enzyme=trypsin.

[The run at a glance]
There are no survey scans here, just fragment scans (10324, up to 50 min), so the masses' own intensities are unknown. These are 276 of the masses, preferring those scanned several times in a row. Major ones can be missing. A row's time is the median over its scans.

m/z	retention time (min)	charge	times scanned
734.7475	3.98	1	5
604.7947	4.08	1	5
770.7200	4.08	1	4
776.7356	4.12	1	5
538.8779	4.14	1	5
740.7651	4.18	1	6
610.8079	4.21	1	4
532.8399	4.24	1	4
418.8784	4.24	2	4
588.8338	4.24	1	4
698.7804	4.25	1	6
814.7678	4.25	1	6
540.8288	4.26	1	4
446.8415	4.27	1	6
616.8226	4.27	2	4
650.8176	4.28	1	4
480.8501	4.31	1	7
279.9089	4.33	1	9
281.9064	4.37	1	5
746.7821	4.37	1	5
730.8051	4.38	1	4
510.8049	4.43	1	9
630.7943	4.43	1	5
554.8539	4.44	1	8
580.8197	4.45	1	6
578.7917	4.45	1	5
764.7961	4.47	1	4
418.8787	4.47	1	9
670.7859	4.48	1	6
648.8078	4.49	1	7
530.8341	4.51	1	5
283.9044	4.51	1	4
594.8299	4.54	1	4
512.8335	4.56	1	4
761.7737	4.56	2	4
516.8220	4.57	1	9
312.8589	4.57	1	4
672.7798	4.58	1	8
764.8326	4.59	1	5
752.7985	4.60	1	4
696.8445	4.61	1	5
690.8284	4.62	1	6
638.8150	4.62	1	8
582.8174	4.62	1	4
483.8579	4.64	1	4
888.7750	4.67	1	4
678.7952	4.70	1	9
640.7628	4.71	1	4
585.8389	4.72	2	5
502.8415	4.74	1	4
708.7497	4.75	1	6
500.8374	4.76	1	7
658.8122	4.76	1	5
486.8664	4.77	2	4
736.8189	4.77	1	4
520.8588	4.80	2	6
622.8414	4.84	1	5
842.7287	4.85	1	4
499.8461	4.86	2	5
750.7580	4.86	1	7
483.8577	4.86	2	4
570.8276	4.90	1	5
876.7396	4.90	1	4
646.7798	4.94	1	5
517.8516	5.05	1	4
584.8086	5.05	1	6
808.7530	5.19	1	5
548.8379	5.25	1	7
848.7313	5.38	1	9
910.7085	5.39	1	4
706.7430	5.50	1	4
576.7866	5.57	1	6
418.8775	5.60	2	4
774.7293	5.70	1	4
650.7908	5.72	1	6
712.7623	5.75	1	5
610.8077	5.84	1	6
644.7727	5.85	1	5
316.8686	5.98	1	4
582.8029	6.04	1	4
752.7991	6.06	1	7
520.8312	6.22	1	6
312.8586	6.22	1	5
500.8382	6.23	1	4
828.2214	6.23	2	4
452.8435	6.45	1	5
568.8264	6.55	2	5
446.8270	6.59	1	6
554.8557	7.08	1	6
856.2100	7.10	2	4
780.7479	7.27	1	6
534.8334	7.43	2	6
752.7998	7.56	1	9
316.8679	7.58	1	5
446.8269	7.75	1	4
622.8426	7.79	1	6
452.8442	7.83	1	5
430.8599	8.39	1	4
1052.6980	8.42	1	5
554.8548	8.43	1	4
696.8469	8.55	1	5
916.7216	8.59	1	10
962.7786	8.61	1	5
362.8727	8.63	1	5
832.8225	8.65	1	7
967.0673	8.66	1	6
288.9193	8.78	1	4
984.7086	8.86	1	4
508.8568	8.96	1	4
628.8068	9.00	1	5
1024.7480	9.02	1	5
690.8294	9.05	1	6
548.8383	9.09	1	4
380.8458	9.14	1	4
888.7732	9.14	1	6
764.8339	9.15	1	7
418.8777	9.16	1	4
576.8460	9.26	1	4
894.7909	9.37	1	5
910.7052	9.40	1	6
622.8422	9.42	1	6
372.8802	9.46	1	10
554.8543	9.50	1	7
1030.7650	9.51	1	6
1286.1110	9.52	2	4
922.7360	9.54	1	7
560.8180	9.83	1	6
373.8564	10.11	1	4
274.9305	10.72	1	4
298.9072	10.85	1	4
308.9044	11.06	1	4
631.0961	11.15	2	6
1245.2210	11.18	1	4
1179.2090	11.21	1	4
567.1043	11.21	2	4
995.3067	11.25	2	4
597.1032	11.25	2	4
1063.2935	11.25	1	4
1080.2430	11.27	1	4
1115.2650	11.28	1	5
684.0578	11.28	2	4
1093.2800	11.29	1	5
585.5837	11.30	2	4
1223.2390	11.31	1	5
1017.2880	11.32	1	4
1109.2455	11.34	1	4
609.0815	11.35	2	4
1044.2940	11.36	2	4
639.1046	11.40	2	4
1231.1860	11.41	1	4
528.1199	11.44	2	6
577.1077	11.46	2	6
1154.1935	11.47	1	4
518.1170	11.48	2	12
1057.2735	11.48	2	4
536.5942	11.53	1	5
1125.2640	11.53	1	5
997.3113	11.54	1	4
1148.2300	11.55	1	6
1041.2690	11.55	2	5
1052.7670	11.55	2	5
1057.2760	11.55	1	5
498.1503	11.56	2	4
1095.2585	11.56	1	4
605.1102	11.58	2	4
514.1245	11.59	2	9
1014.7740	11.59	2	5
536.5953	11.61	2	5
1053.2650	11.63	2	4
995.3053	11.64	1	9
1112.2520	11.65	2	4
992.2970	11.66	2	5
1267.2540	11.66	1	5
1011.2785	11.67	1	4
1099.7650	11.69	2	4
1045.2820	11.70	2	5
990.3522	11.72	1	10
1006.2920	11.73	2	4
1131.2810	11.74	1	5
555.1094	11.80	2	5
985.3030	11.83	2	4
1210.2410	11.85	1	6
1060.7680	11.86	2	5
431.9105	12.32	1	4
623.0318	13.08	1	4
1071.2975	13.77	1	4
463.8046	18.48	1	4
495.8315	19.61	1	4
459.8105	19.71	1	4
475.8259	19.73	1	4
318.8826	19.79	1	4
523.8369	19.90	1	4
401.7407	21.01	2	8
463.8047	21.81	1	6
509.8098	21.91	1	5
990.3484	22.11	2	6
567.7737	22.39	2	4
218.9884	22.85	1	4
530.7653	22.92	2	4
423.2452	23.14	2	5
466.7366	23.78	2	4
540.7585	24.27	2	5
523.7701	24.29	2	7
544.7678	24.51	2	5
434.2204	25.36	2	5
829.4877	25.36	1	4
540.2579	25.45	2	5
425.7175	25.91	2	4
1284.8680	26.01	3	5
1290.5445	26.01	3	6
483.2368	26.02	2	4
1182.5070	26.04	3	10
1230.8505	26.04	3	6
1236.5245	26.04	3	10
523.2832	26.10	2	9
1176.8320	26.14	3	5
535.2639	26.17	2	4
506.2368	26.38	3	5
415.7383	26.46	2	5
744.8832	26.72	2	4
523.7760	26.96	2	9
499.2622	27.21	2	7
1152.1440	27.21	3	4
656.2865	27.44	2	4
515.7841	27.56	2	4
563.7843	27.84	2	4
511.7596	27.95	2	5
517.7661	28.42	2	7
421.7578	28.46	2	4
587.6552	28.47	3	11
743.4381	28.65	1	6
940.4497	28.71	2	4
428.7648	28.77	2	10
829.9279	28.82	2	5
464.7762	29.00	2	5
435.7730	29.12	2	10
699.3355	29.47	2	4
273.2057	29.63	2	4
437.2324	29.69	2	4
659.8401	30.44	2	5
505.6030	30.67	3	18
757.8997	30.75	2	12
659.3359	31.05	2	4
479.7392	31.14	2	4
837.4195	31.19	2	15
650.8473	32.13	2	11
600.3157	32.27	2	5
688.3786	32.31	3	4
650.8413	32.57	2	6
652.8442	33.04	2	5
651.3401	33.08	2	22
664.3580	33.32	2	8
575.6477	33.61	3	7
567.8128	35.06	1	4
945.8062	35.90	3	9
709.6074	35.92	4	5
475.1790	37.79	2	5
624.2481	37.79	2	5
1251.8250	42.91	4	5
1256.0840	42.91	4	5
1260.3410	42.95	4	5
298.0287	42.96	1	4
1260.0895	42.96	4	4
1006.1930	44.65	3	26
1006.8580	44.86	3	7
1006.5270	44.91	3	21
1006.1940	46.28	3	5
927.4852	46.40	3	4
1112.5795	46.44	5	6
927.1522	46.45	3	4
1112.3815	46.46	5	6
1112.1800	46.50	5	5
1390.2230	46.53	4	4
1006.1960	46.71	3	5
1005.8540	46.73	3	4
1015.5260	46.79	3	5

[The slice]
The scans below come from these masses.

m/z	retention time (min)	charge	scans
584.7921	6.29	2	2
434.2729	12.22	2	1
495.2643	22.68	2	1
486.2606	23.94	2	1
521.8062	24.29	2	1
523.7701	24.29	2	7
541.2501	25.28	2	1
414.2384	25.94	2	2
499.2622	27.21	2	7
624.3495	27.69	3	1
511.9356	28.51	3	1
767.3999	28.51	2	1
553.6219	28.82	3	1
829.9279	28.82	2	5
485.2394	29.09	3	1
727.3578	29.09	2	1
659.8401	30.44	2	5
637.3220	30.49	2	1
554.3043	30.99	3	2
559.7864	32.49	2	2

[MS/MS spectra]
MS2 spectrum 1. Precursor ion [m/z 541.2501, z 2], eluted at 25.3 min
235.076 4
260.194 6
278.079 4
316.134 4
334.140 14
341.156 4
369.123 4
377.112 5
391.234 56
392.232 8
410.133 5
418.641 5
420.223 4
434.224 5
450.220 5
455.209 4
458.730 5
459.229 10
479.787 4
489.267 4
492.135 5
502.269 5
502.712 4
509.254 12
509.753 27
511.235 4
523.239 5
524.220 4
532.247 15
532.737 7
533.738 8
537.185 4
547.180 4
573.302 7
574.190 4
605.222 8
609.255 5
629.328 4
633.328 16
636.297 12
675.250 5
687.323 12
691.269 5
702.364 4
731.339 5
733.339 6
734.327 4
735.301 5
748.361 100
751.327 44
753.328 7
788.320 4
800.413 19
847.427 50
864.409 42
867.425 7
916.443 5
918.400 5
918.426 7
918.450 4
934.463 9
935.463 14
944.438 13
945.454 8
Possible peptides:
#1 M(+15.99)SVN(+0.98)NQPFK (very likely)
Ions assigned: y(3) 391.23, y(5) 633.33, y(6) 748.36, y(7) 847.43, y(8) 934.46, b(2) 235.08, b(3) 334.14, b(6) 691.27, b(7) 788.32, y(4)-NH3 502.27, y(6)-NH3 731.34, y(8)-H2O 916.44, y(8)-H2O++ 458.73, y(8)-NH3++ 459.23, b(3)-H2O 316.13, prec-CH4SO++ 509.25, prec-H2O++ 532.25, prec-NH3++ 532.74

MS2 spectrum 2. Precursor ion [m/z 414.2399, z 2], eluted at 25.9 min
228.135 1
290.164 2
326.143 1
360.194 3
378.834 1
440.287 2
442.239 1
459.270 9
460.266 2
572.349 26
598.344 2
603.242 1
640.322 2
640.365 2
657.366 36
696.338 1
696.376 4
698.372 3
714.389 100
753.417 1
Possible peptides:
#1 LGGPLQSR (very likely)
Ions assigned: y(6) 657.37, y(7) 714.39, b(3) 228.14, y(7)-H2O 696.38

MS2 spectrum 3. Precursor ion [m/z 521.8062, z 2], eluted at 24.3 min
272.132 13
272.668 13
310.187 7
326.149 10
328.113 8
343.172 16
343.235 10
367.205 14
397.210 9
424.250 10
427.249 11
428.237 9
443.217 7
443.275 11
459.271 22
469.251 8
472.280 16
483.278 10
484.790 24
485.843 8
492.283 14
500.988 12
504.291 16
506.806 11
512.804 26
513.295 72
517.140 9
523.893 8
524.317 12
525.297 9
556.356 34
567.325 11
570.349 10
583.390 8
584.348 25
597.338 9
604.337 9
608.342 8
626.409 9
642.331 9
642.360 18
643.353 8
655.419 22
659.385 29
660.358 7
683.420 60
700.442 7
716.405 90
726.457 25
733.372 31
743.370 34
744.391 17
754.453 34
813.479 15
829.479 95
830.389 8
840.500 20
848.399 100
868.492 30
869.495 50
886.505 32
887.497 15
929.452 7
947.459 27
Possible peptides:
#1 GRIGSIVANR (near certain)
Ions assigned: y(4) 459.27, y(6) 659.39, y(7) 716.41, y(8) 829.48, b(6) 584.35, b(7) 683.42, b(8) 754.45, b(9) 868.49, y(2)-NH3 272.13, y(3)-NH3 343.17, y(6)-NH3 642.36, y(9)-NH3++ 484.79, b(3)-NH3 310.19, b(4)-NH3 367.21, b(6)-NH3 567.33, a(6) 556.36, a(7) 655.42, a(8) 726.46, a(9) 840.50, prec-H2O++ 512.80, prec-NH3++ 513.30

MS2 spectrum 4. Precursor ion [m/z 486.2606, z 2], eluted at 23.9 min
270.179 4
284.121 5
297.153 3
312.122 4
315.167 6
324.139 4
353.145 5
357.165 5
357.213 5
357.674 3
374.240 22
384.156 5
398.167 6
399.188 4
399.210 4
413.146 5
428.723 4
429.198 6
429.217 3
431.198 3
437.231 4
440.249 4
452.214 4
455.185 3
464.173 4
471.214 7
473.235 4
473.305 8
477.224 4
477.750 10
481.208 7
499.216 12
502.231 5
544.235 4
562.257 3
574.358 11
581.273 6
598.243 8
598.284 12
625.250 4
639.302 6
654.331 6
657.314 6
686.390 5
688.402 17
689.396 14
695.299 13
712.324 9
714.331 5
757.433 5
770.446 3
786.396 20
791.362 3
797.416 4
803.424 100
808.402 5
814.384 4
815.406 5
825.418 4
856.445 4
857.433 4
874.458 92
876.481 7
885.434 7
Possible peptides:
#1 PADNTVNIK (near certain)
Ions assigned: y(3) 374.24, y(4) 473.31, y(5) 574.36, y(6) 688.40, y(7) 803.42, y(8) 874.46, b(3) 284.12, b(4) 398.17, b(5) 499.22, b(6) 598.28, b(7) 712.32, b(8) 825.42, y(3)-NH3 357.21, y(7)-NH3 786.40, y(8)-H2O 856.45, y(8)-NH3 857.43, y(8)-H2O++ 428.72, y(8)-NH3++ 429.22, b(5)-H2O 481.21, b(7)-NH3 695.30, a(8) 797.42, prec-NH3++ 477.75, internal NTV 315.17

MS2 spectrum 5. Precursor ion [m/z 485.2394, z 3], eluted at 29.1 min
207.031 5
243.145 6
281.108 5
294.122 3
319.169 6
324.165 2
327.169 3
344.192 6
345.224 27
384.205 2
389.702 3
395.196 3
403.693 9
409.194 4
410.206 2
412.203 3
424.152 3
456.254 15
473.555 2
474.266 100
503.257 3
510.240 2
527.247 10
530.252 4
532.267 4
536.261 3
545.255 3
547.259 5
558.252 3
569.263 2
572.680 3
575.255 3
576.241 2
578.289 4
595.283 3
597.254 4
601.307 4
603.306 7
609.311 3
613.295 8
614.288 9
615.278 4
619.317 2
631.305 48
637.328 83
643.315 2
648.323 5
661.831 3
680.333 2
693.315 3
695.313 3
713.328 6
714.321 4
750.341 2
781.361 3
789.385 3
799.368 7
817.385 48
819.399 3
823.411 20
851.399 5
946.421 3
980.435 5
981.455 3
Possible peptides:
#1 NKTTGEWYEIGR (near certain)
Ions assigned: y(3) 345.22, y(4) 474.27, y(5) 637.33, y(5)++ 319.17, y(6) 823.41, y(6)++ 412.20, b(2) 243.15, b(3) 344.19, b(6) 631.31, b(7) 817.39, b(7)++ 409.19, b(8) 980.44, y(4)-H2O 456.25, y(5)-H2O 619.32, y(6)-NH3++ 403.69, b(3)-NH3 327.17, b(6)-H2O 613.30, b(7)-H2O 799.37, a(6) 603.31, a(7) 789.39

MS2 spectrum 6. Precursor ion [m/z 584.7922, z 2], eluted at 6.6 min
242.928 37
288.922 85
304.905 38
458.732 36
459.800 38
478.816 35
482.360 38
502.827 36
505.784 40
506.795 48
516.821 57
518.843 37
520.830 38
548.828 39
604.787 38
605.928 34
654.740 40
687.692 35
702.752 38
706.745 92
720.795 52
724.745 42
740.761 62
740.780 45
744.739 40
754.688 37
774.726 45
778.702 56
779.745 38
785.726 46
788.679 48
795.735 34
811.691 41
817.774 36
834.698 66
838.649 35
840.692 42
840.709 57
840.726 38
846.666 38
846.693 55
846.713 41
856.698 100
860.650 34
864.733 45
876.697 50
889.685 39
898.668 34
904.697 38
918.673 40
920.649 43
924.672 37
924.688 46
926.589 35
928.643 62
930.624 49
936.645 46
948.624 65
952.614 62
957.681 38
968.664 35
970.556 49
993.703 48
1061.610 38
Possible peptides: unassigned

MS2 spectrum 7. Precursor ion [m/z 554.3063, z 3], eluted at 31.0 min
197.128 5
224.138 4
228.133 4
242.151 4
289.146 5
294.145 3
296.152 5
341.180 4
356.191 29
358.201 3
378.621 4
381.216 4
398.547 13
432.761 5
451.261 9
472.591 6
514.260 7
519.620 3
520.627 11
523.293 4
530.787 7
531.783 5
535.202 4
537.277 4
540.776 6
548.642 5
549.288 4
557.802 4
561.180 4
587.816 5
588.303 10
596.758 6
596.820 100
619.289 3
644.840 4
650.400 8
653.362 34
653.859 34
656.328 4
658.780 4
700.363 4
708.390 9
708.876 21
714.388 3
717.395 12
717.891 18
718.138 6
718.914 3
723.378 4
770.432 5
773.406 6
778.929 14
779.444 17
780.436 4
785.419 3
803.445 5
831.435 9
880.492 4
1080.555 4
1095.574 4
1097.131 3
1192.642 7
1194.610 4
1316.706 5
Possible peptides:
#1 NIQLPTNTEKAYLR (near certain)
Ions assigned: y(3) 451.26, y(5) 650.40, y(6) 779.44, y(7) 880.49, y(9) 1095.57, y(10) 1192.64, y(10)++ 596.82, y(11)++ 653.36, y(12)++ 717.40, b(2) 228.13, b(3) 356.19, y(6)-H2O++ 381.22, y(10)-H2O++ 587.82, y(10)-NH3++ 588.30, y(11)-NH3++ 644.84, y(12)-H2O++ 708.39, y(12)-NH3++ 708.88, internal IQ 242.15, y(11)++ isotope 653.86, y(12)++ isotope 717.89

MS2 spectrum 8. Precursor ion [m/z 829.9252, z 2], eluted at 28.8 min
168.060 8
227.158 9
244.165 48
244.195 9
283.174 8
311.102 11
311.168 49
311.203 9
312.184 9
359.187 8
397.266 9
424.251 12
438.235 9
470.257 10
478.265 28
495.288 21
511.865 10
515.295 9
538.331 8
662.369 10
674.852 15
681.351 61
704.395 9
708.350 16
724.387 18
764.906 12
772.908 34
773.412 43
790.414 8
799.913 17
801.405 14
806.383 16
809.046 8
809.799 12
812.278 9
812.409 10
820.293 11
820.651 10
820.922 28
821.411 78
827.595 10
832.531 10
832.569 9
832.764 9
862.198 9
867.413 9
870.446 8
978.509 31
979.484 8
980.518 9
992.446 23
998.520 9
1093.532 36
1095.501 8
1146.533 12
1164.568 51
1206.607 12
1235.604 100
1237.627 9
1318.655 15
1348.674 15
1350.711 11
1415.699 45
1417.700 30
Possible peptides:
#1 NPVLAAN(+0.98)STQFRDPK (very likely)
Ions assigned: y(2) 244.17, y(3) 359.19, y(4) 515.30, y(5) 662.37, y(6) 790.41, y(8) 978.51, y(9) 1093.53, y(10) 1164.57, y(11) 1235.60, y(12) 1348.67, y(12)++ 674.85, y(13)++ 724.39, y(14)++ 772.91, b(3) 311.17, b(4) 424.25, b(5) 495.29, b(7) 681.35, b(13) 1415.70, b(13)++ 708.35, y(10)-H2O 1146.53, b(5)-NH3 478.27, b(10)-H2O 979.48, a(3) 283.17, prec-H2O++ 820.92, prec-NH3++ 821.41, y(14)++ isotope 773.41

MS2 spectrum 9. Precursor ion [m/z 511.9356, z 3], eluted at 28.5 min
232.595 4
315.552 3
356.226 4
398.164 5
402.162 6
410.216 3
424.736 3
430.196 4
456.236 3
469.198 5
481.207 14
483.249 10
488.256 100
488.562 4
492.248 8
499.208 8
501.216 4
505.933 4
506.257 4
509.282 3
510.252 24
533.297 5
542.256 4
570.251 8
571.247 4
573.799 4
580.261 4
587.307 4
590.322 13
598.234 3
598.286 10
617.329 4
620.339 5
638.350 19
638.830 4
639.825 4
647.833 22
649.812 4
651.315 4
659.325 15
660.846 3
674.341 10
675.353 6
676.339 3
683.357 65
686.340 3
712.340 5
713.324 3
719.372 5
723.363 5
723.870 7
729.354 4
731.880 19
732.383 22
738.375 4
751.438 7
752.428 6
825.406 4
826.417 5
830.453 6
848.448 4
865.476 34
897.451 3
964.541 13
Possible peptides:
#1 APADNTVNIKTFDK (near certain)
Ions assigned: y(4) 510.25, y(5) 638.35, y(6) 751.44, y(7) 865.48, y(8) 964.54, y(9)++ 533.30, y(10)++ 590.32, y(11)++ 647.83, y(12)++ 683.36, y(13)++ 731.88, y(13)+++ 488.26, b(5) 469.20, b(6) 570.25, y(4)-H2O 492.25, y(5)-H2O 620.34, y(7)-NH3 848.45, y(7)-NH3++ 424.74, y(11)-H2O++ 638.83, y(12)-H2O++ 674.34, y(13)-NH3++ 723.36, b(7)-H2O 651.32, a(6) 542.26, prec-H2O+++ 505.93, prec-NH3+++ 506.26, internal NIK 356.23, internal PADN 398.16, internal ADNT 402.16, internal DNTV 430.20, internal PADNTV 598.29, y(13)-NH3++ isotope 723.87, y(13)++ isotope 732.38

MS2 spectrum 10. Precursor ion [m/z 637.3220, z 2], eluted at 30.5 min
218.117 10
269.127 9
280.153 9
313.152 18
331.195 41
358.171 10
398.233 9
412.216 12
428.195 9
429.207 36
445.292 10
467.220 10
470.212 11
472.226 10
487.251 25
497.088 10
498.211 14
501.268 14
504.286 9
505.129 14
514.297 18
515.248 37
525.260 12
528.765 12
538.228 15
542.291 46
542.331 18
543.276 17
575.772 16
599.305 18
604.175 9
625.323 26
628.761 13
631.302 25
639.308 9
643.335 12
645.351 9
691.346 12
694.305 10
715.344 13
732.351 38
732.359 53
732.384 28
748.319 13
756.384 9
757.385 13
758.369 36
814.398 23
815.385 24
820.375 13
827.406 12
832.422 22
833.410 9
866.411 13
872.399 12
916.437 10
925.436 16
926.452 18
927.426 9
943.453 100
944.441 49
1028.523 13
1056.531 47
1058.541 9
Possible peptides:
#1 AAASQITDGQIQA (near certain)
Ions assigned: y(2) 218.12, y(3) 331.20, y(6) 631.30, y(7) 732.35, b(5) 429.21, b(6) 542.29, b(7) 643.34, b(8) 758.37, b(9) 815.39, b(10) 943.45, b(11) 1056.53, b(6)-NH3 525.26, b(7)-H2O 625.32, b(10)-H2O 925.44, a(6) 514.30, internal AASQ 358.17

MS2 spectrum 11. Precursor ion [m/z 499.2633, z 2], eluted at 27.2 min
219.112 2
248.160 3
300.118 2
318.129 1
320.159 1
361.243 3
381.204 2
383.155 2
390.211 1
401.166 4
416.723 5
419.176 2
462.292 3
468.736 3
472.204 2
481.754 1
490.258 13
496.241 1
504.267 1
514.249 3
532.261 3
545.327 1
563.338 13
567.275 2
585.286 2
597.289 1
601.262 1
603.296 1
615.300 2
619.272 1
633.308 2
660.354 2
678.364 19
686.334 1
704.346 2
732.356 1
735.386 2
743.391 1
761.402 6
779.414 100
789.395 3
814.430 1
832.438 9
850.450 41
Possible peptides:
#1 FATN(+0.98)TTLTK (near certain)
Ions assigned: y(2) 248.16, y(3) 361.24, y(4) 462.29, y(5) 563.34, y(6) 678.36, y(7) 779.41, y(7)++ 390.21, y(8) 850.45, b(2) 219.11, b(3) 320.16, y(5)-H2O 545.33, y(6)-H2O 660.35, y(7)-H2O 761.40, y(7)-H2O++ 381.20, y(8)-H2O 832.44, y(8)-H2O++ 416.72, b(6)-H2O 619.27, b(7)-H2O 732.36, prec-H2O++ 490.26, internal TN(+0.98)T-H2O 300.12, internal TN(+0.98)T 318.13, internal TN(+0.98)TT 419.18

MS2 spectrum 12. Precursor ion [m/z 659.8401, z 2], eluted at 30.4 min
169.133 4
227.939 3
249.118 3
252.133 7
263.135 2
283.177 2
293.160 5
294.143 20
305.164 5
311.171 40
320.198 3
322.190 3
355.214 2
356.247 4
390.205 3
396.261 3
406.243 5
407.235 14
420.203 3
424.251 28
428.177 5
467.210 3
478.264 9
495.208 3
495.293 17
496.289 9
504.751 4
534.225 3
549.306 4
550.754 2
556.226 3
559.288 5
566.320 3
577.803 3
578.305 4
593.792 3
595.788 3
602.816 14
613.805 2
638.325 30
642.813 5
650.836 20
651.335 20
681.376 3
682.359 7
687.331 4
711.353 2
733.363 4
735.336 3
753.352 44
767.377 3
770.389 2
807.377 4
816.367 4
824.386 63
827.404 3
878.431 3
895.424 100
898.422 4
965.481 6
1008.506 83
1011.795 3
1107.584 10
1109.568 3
Compared with scan 8, the neutral mass is about 340.17 Da lighter. The peaks in common include that scan's b(3), b(4) and b(5). Moved by the same mass: scan 8's y(5) to 322.19 (y(2) here), y(8) to 638.33 (y(5) here), y(9) to 753.35 (y(6) here), y(10) to 824.39 (y(7) here), y(11) to 895.42 (y(8) here).
Possible peptides:
#1 NPVLAAN(+0.98)STQFR (near certain)
Ions assigned: y(2) 322.19, y(5) 638.33, y(6) 753.35, y(7) 824.39, y(8) 895.42, y(9) 1008.51, y(9)++ 504.75, y(10) 1107.58, y(11)++ 602.82, b(3) 311.17, b(4) 424.25, b(5) 495.29, b(6) 566.32, y(2)-NH3 305.16, y(6)-H2O 735.34, b(3)-H2O 293.16, b(3)-NH3 294.14, b(4)-H2O 406.24, b(4)-NH3 407.24, b(5)-NH3 478.26, b(6)-NH3 549.31, a(3) 283.18, a(4) 396.26, prec-H2O++ 650.84, prec-NH3++ 651.34

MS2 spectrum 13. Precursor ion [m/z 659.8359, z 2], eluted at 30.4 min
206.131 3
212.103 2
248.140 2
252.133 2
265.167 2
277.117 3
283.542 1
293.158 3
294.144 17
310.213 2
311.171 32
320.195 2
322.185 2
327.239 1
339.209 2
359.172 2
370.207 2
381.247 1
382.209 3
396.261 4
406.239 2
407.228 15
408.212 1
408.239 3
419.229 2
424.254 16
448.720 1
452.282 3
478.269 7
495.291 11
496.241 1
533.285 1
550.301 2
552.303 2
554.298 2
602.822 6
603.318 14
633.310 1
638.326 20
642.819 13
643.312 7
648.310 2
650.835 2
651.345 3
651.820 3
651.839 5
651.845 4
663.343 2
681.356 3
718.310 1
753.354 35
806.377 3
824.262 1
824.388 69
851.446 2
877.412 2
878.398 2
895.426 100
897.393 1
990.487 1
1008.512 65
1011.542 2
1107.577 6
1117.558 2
The same precursor as scan 12 and at about the same time. Recurring here: that scan's y(2), y(5), y(6), y(7), y(8), y(9), y(10) and y(11)++.
Possible peptides:
#1 NPVLAAN(+0.98)STQFR (near certain)
Ions assigned: y(2) 322.19, y(5) 638.33, y(6) 753.35, y(7) 824.39, y(8) 895.43, y(9) 1008.51, y(10) 1107.58, y(10)++ 554.30, y(11)++ 602.82, b(2) 212.10, b(3) 311.17, b(4) 424.25, b(5) 495.29, b(7) 681.36, y(4)-H2O 533.29, y(7)-H2O 806.38, y(8)-H2O 877.41, y(8)-NH3 878.40, y(9)-NH3++ 496.24, b(3)-H2O 293.16, b(3)-NH3 294.14, b(4)-H2O 406.24, b(4)-NH3 407.23, b(5)-NH3 478.27, b(7)-H2O 663.34, a(4) 396.26, prec-H2O++ 650.84, internal PVL 310.21, internal PVLA 381.25

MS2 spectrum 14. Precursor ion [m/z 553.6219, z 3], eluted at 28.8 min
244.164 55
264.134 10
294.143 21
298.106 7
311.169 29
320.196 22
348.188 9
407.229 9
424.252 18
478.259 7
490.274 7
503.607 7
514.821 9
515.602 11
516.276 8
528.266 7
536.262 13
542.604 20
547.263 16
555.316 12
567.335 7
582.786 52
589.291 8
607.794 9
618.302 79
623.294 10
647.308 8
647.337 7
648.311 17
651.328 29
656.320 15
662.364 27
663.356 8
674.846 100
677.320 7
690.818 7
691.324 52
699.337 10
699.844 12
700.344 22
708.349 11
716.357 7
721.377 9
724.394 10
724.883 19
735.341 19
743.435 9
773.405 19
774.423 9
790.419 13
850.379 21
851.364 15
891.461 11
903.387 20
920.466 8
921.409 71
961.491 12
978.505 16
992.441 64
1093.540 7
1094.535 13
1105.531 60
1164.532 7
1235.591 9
The same neutral mass as scan 8, at another charge and at about the same time. The peaks in common include scan 8's y(2), y(5), y(6), y(8), y(9), y(11), y(12)++ and y(13)++.
Possible peptides:
#1 NPVLAAN(+0.98)STQFRDPK (near certain)
Ions assigned: y(2) 244.16, y(5) 662.36, y(6) 790.42, y(7) 891.46, y(8) 978.51, y(9) 1093.54, y(9)++ 547.26, y(10)++ 582.79, y(11) 1235.59, y(11)++ 618.30, y(12)++ 674.85, y(13)++ 724.39, b(3) 311.17, b(4) 424.25, b(13)++ 708.35, y(6)-NH3 773.41, y(8)-NH3 961.49, b(3)-NH3 294.14, b(4)-NH3 407.23, b(5)-NH3 478.26, b(7)-H2O 663.36, b(13)-H2O++ 699.34, b(13)-NH3++ 699.84

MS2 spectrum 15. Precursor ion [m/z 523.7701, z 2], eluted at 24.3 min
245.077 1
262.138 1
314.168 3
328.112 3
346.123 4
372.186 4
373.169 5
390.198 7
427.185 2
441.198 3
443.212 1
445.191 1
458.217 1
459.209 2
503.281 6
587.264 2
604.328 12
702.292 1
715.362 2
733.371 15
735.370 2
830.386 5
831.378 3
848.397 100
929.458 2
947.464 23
Possible peptides:
#1 VVN(+0.98)ETIQDK (near certain)
Ions assigned: y(2) 262.14, y(3) 390.20, y(4) 503.28, y(5) 604.33, y(6) 733.37, y(7) 848.40, y(8) 947.46, b(3) 314.17, b(4) 443.21, y(3)-H2O 372.19, y(3)-NH3 373.17, y(6)-H2O 715.36, y(7)-H2O 830.39, y(7)-NH3 831.38, y(8)-H2O 929.46, internal N(+0.98)E 245.08, internal N(+0.98)ET-H2O 328.11, internal N(+0.98)ET 346.12, internal VN(+0.98)ET 445.19, internal N(+0.98)ETI 459.21

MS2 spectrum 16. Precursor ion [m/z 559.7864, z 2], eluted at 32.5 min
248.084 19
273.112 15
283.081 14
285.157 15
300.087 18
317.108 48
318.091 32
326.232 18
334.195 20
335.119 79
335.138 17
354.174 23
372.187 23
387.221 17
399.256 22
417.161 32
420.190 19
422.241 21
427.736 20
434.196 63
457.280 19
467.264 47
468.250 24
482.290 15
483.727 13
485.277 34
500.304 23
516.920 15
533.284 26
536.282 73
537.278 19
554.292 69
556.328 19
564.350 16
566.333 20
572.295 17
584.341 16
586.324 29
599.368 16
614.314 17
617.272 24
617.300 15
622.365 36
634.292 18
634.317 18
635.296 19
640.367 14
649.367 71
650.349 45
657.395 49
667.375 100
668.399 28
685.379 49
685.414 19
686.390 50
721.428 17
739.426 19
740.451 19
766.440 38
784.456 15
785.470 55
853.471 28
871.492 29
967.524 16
Possible peptides:
#1 VGQSLSIVSND (near certain)
Ions assigned: y(2) 248.08, y(3) 335.12, y(4) 434.20, y(6) 634.29, b(3) 285.16, b(4) 372.19, b(5) 485.28, b(6) 572.30, b(7) 685.38, b(8) 784.46, b(9) 871.49, y(3)-H2O 317.11, y(3)-NH3 318.09, y(4)-NH3 417.16, y(6)-NH3 617.27, b(4)-H2O 354.17, b(5)-H2O 467.26, b(5)-NH3 468.25, b(6)-H2O 554.29, b(7)-H2O 667.38, b(8)-H2O 766.44, b(9)-H2O 853.47, b(10)-H2O 967.52, a(7) 657.40, internal SIVS 387.22

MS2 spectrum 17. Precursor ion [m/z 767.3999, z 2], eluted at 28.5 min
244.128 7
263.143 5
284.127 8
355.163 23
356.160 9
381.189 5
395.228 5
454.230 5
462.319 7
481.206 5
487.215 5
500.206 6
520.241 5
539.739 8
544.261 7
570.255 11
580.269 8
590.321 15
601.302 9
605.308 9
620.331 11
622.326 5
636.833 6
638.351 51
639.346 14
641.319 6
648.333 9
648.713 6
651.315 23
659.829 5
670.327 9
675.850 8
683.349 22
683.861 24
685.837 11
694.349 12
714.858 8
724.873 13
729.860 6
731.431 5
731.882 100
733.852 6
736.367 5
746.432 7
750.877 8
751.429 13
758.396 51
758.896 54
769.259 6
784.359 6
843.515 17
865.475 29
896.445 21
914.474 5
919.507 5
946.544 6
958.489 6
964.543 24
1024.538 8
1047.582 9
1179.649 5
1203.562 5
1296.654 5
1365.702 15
The same neutral mass as scan 9, in a different charge state and at about the same time. Recurring here: that scan's b(6), y(5), y(6), y(7), y(8), y(10)++, y(12)++ and y(13)++.
Possible peptides:
#1 APADNTVNIKTFDK (near certain)
Ions assigned: y(5) 638.35, y(6) 751.43, y(7) 865.48, y(8) 964.54, y(10) 1179.65, y(10)++ 590.32, y(12) 1365.70, y(12)++ 683.35, y(13)++ 731.88, b(4) 355.16, b(6) 570.26, b(9) 896.45, b(10) 1024.54, b(12)++ 636.83, b(13)++ 694.35, y(2)-H2O 244.13, y(5)-H2O 620.33, y(8)-H2O 946.54, y(9)-H2O 1047.58, b(7)-H2O 651.32, b(13)-NH3++ 685.84, prec-H2O++ 758.40, prec-NH3++ 758.90, internal PAD 284.13

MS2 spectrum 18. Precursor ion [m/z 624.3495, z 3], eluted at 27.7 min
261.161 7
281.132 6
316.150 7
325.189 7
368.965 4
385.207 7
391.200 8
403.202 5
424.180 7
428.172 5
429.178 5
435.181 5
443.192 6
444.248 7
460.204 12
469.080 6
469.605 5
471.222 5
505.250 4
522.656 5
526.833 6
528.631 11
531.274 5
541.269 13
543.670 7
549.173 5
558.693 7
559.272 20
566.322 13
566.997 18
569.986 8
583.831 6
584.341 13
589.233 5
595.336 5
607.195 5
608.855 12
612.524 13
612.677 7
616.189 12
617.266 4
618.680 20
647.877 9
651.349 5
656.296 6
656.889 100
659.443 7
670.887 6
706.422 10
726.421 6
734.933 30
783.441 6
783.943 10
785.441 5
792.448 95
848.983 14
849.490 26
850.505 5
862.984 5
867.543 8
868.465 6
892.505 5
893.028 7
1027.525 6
Possible peptides:
#1 SSIDGVPYGKAHTLGLKK (near certain)
Ions assigned: y(6) 659.44, y(8) 867.54, y(10)++ 526.83, y(12)++ 656.89, y(13)++ 706.42, y(14)++ 734.93, y(15)++ 792.45, y(15)+++ 528.63, y(16)++ 848.98, y(17)++ 892.51, y(17)+++ 595.34, b(5) 460.20, b(6) 559.27, y(8)-NH3 850.51, y(12)-H2O++ 647.88, y(14)-NH3++ 726.42, y(15)-H2O++ 783.44, y(15)-NH3++ 783.94, b(6)-H2O 541.27, a(6) 531.27, prec-NH3+++ 618.68, internal SID 316.15, internal IDGV 385.21, y(16)++ isotope 849.49

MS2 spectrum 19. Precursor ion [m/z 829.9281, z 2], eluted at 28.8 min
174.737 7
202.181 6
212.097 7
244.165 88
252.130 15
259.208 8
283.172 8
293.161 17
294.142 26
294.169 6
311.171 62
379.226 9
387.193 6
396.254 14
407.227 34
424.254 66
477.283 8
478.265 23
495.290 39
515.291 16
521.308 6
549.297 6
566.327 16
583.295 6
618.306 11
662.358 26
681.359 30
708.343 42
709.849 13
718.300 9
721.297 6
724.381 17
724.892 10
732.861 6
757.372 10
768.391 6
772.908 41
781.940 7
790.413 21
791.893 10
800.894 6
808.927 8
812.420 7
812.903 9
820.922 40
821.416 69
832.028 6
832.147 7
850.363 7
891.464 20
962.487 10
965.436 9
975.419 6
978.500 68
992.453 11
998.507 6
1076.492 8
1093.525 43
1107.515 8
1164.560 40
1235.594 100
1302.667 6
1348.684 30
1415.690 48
The same neutral mass as scan 14, in a different charge state and at about the same time. Shared peaks include scan 14's y(5), y(6), y(7), y(8), y(9), y(11), y(11)++ and y(13)++.
Possible peptides:
#1 NPVLAAN(+0.98)STQFRDPK (near certain)
Ions assigned: y(2) 244.17, y(4) 515.29, y(5) 662.36, y(6) 790.41, y(7) 891.46, y(8) 978.50, y(9) 1093.53, y(10) 1164.56, y(11) 1235.59, y(11)++ 618.31, y(12) 1348.68, y(13)++ 724.38, y(14)++ 772.91, b(3) 311.17, b(4) 424.25, b(5) 495.29, b(6) 566.33, b(7) 681.36, b(8) 768.39, b(13) 1415.69, b(13)++ 708.34, y(9)-NH3 1076.49, b(3)-H2O 293.16, b(3)-NH3 294.14, b(4)-NH3 407.23, b(5)-H2O 477.28, b(5)-NH3 478.27, b(6)-NH3 549.30, a(3) 283.17, prec-H2O++ 820.92, prec-NH3++ 821.42

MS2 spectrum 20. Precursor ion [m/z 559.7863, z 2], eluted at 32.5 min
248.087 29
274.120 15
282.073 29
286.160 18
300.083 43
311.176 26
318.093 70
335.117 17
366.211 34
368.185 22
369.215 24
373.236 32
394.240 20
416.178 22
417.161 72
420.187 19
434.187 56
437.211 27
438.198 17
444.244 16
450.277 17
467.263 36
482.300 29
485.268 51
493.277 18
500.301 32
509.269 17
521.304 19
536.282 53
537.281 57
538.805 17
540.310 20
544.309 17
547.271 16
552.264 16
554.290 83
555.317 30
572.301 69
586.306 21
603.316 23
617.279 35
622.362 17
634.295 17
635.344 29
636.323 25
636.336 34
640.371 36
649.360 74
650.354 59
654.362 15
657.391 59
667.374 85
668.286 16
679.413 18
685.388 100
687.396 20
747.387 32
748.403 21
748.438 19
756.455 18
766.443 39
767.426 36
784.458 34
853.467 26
The same precursor as scan 16 and at about the same time. The peaks in common include scan 16's b(5), b(6), b(7), b(8), y(2), y(3), y(4) and y(6).
Possible peptides:
#1 VGQSLSIVSND (near certain)
Ions assigned: y(2) 248.09, y(3) 335.12, y(4) 434.19, y(5) 547.27, y(6) 634.30, y(7) 747.39, b(5) 485.27, b(6) 572.30, b(7) 685.39, b(8) 784.46, y(3)-NH3 318.09, y(4)-H2O 416.18, y(4)-NH3 417.16, y(6)-NH3 617.28, b(5)-H2O 467.26, b(6)-H2O 554.29, b(7)-H2O 667.37, b(8)-H2O 766.44, b(8)-NH3 767.43, b(9)-H2O 853.47, a(6) 544.31, a(7) 657.39, a(8) 756.46

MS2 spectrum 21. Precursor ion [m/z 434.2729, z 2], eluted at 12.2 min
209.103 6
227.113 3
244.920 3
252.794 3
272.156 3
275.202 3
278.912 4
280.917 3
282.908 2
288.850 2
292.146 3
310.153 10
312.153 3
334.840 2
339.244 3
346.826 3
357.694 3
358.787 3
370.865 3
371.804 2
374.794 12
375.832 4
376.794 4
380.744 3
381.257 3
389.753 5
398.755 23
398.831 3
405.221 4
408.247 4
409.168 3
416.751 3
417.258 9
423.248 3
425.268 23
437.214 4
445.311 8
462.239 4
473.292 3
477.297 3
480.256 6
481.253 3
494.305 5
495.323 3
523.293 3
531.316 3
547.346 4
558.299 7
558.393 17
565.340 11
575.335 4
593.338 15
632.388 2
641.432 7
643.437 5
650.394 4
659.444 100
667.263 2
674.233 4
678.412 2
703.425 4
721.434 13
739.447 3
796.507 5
Possible peptides:
#1 AHTLGLKK (near certain)
Ions assigned: y(4) 445.31, y(5) 558.39, y(6) 659.44, y(7) 796.51, y(7)++ 398.76, b(2) 209.10, b(3) 310.15, b(5) 480.26, b(6) 593.34, b(7) 721.43, y(6)-H2O 641.43, y(7)-H2O++ 389.75, b(4)-H2O 405.22, b(5)-H2O 462.24, b(6)-H2O 575.34, b(7)-H2O 703.43, prec-H2O++ 425.27

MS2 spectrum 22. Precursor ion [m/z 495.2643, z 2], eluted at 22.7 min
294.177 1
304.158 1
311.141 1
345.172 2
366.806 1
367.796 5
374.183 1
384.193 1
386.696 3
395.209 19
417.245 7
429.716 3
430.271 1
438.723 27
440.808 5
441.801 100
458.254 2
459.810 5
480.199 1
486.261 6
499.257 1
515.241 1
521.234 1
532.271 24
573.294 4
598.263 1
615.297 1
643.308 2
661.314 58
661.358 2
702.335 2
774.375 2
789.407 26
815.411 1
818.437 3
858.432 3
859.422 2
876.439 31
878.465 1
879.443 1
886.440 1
Possible peptides: no peptide assigned

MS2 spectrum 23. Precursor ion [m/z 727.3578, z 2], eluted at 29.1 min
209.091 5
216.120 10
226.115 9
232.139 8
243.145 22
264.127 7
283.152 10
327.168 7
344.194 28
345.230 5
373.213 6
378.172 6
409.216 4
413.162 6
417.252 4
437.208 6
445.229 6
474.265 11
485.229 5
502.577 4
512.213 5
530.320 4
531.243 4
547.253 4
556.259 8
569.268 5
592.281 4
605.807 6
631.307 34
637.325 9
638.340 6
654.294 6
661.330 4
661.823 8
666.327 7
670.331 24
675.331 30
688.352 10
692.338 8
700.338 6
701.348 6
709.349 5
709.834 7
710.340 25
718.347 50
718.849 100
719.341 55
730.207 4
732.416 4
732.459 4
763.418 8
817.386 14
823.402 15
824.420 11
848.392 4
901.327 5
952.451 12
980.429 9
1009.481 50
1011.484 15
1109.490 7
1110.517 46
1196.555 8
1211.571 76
The same neutral mass as scan 5, in a different charge state and at about the same time. Recurring here: scan 5's b(3), b(6), b(7), b(8), y(3), y(4), y(5) and y(6).
Possible peptides:
#1 NKTTGEWYEIGR (near certain)
Ions assigned: y(2) 232.14, y(3) 345.23, y(4) 474.27, y(5) 637.33, y(6) 823.40, y(7) 952.45, y(8) 1009.48, y(9) 1110.52, y(10) 1211.57, y(11)++ 670.33, b(2) 243.15, b(3) 344.19, b(6) 631.31, b(7) 817.39, b(8) 980.43, b(9) 1109.49, y(9)-NH3++ 547.25, y(11)-H2O++ 661.33, y(11)-NH3++ 661.82, b(2)-NH3 226.12, b(3)-NH3 327.17, b(5)-NH3 485.23, prec-H2O++ 718.35, prec-NH3++ 718.85, internal WYEI 592.28

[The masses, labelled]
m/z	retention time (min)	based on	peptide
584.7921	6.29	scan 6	unassigned
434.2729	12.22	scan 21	AHTLGLKK
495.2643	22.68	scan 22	unassigned
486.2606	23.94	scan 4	PADNTVNIK
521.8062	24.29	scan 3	GRIGSIVANR
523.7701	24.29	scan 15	VVN(+0.98)ETIQDK
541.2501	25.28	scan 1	M(+15.99)SVN(+0.98)NQPFK
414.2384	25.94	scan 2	LGGPLQSR
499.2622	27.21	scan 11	FATN(+0.98)TTLTK
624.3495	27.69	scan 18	SSIDGVPYGKAHTLGLKK
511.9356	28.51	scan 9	APADNTVNIKTFDK
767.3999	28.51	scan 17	APADNTVNIKTFDK
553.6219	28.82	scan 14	NPVLAAN(+0.98)STQFRDPK
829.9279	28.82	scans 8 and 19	NPVLAAN(+0.98)STQFRDPK
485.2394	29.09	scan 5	NKTTGEWYEIGR
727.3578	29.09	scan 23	NKTTGEWYEIGR
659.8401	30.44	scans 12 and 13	NPVLAAN(+0.98)STQFR
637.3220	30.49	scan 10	AAASQITDGQIQA
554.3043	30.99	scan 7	NIQLPTNTEKAYLR
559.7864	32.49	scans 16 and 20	VGQSLSIVSND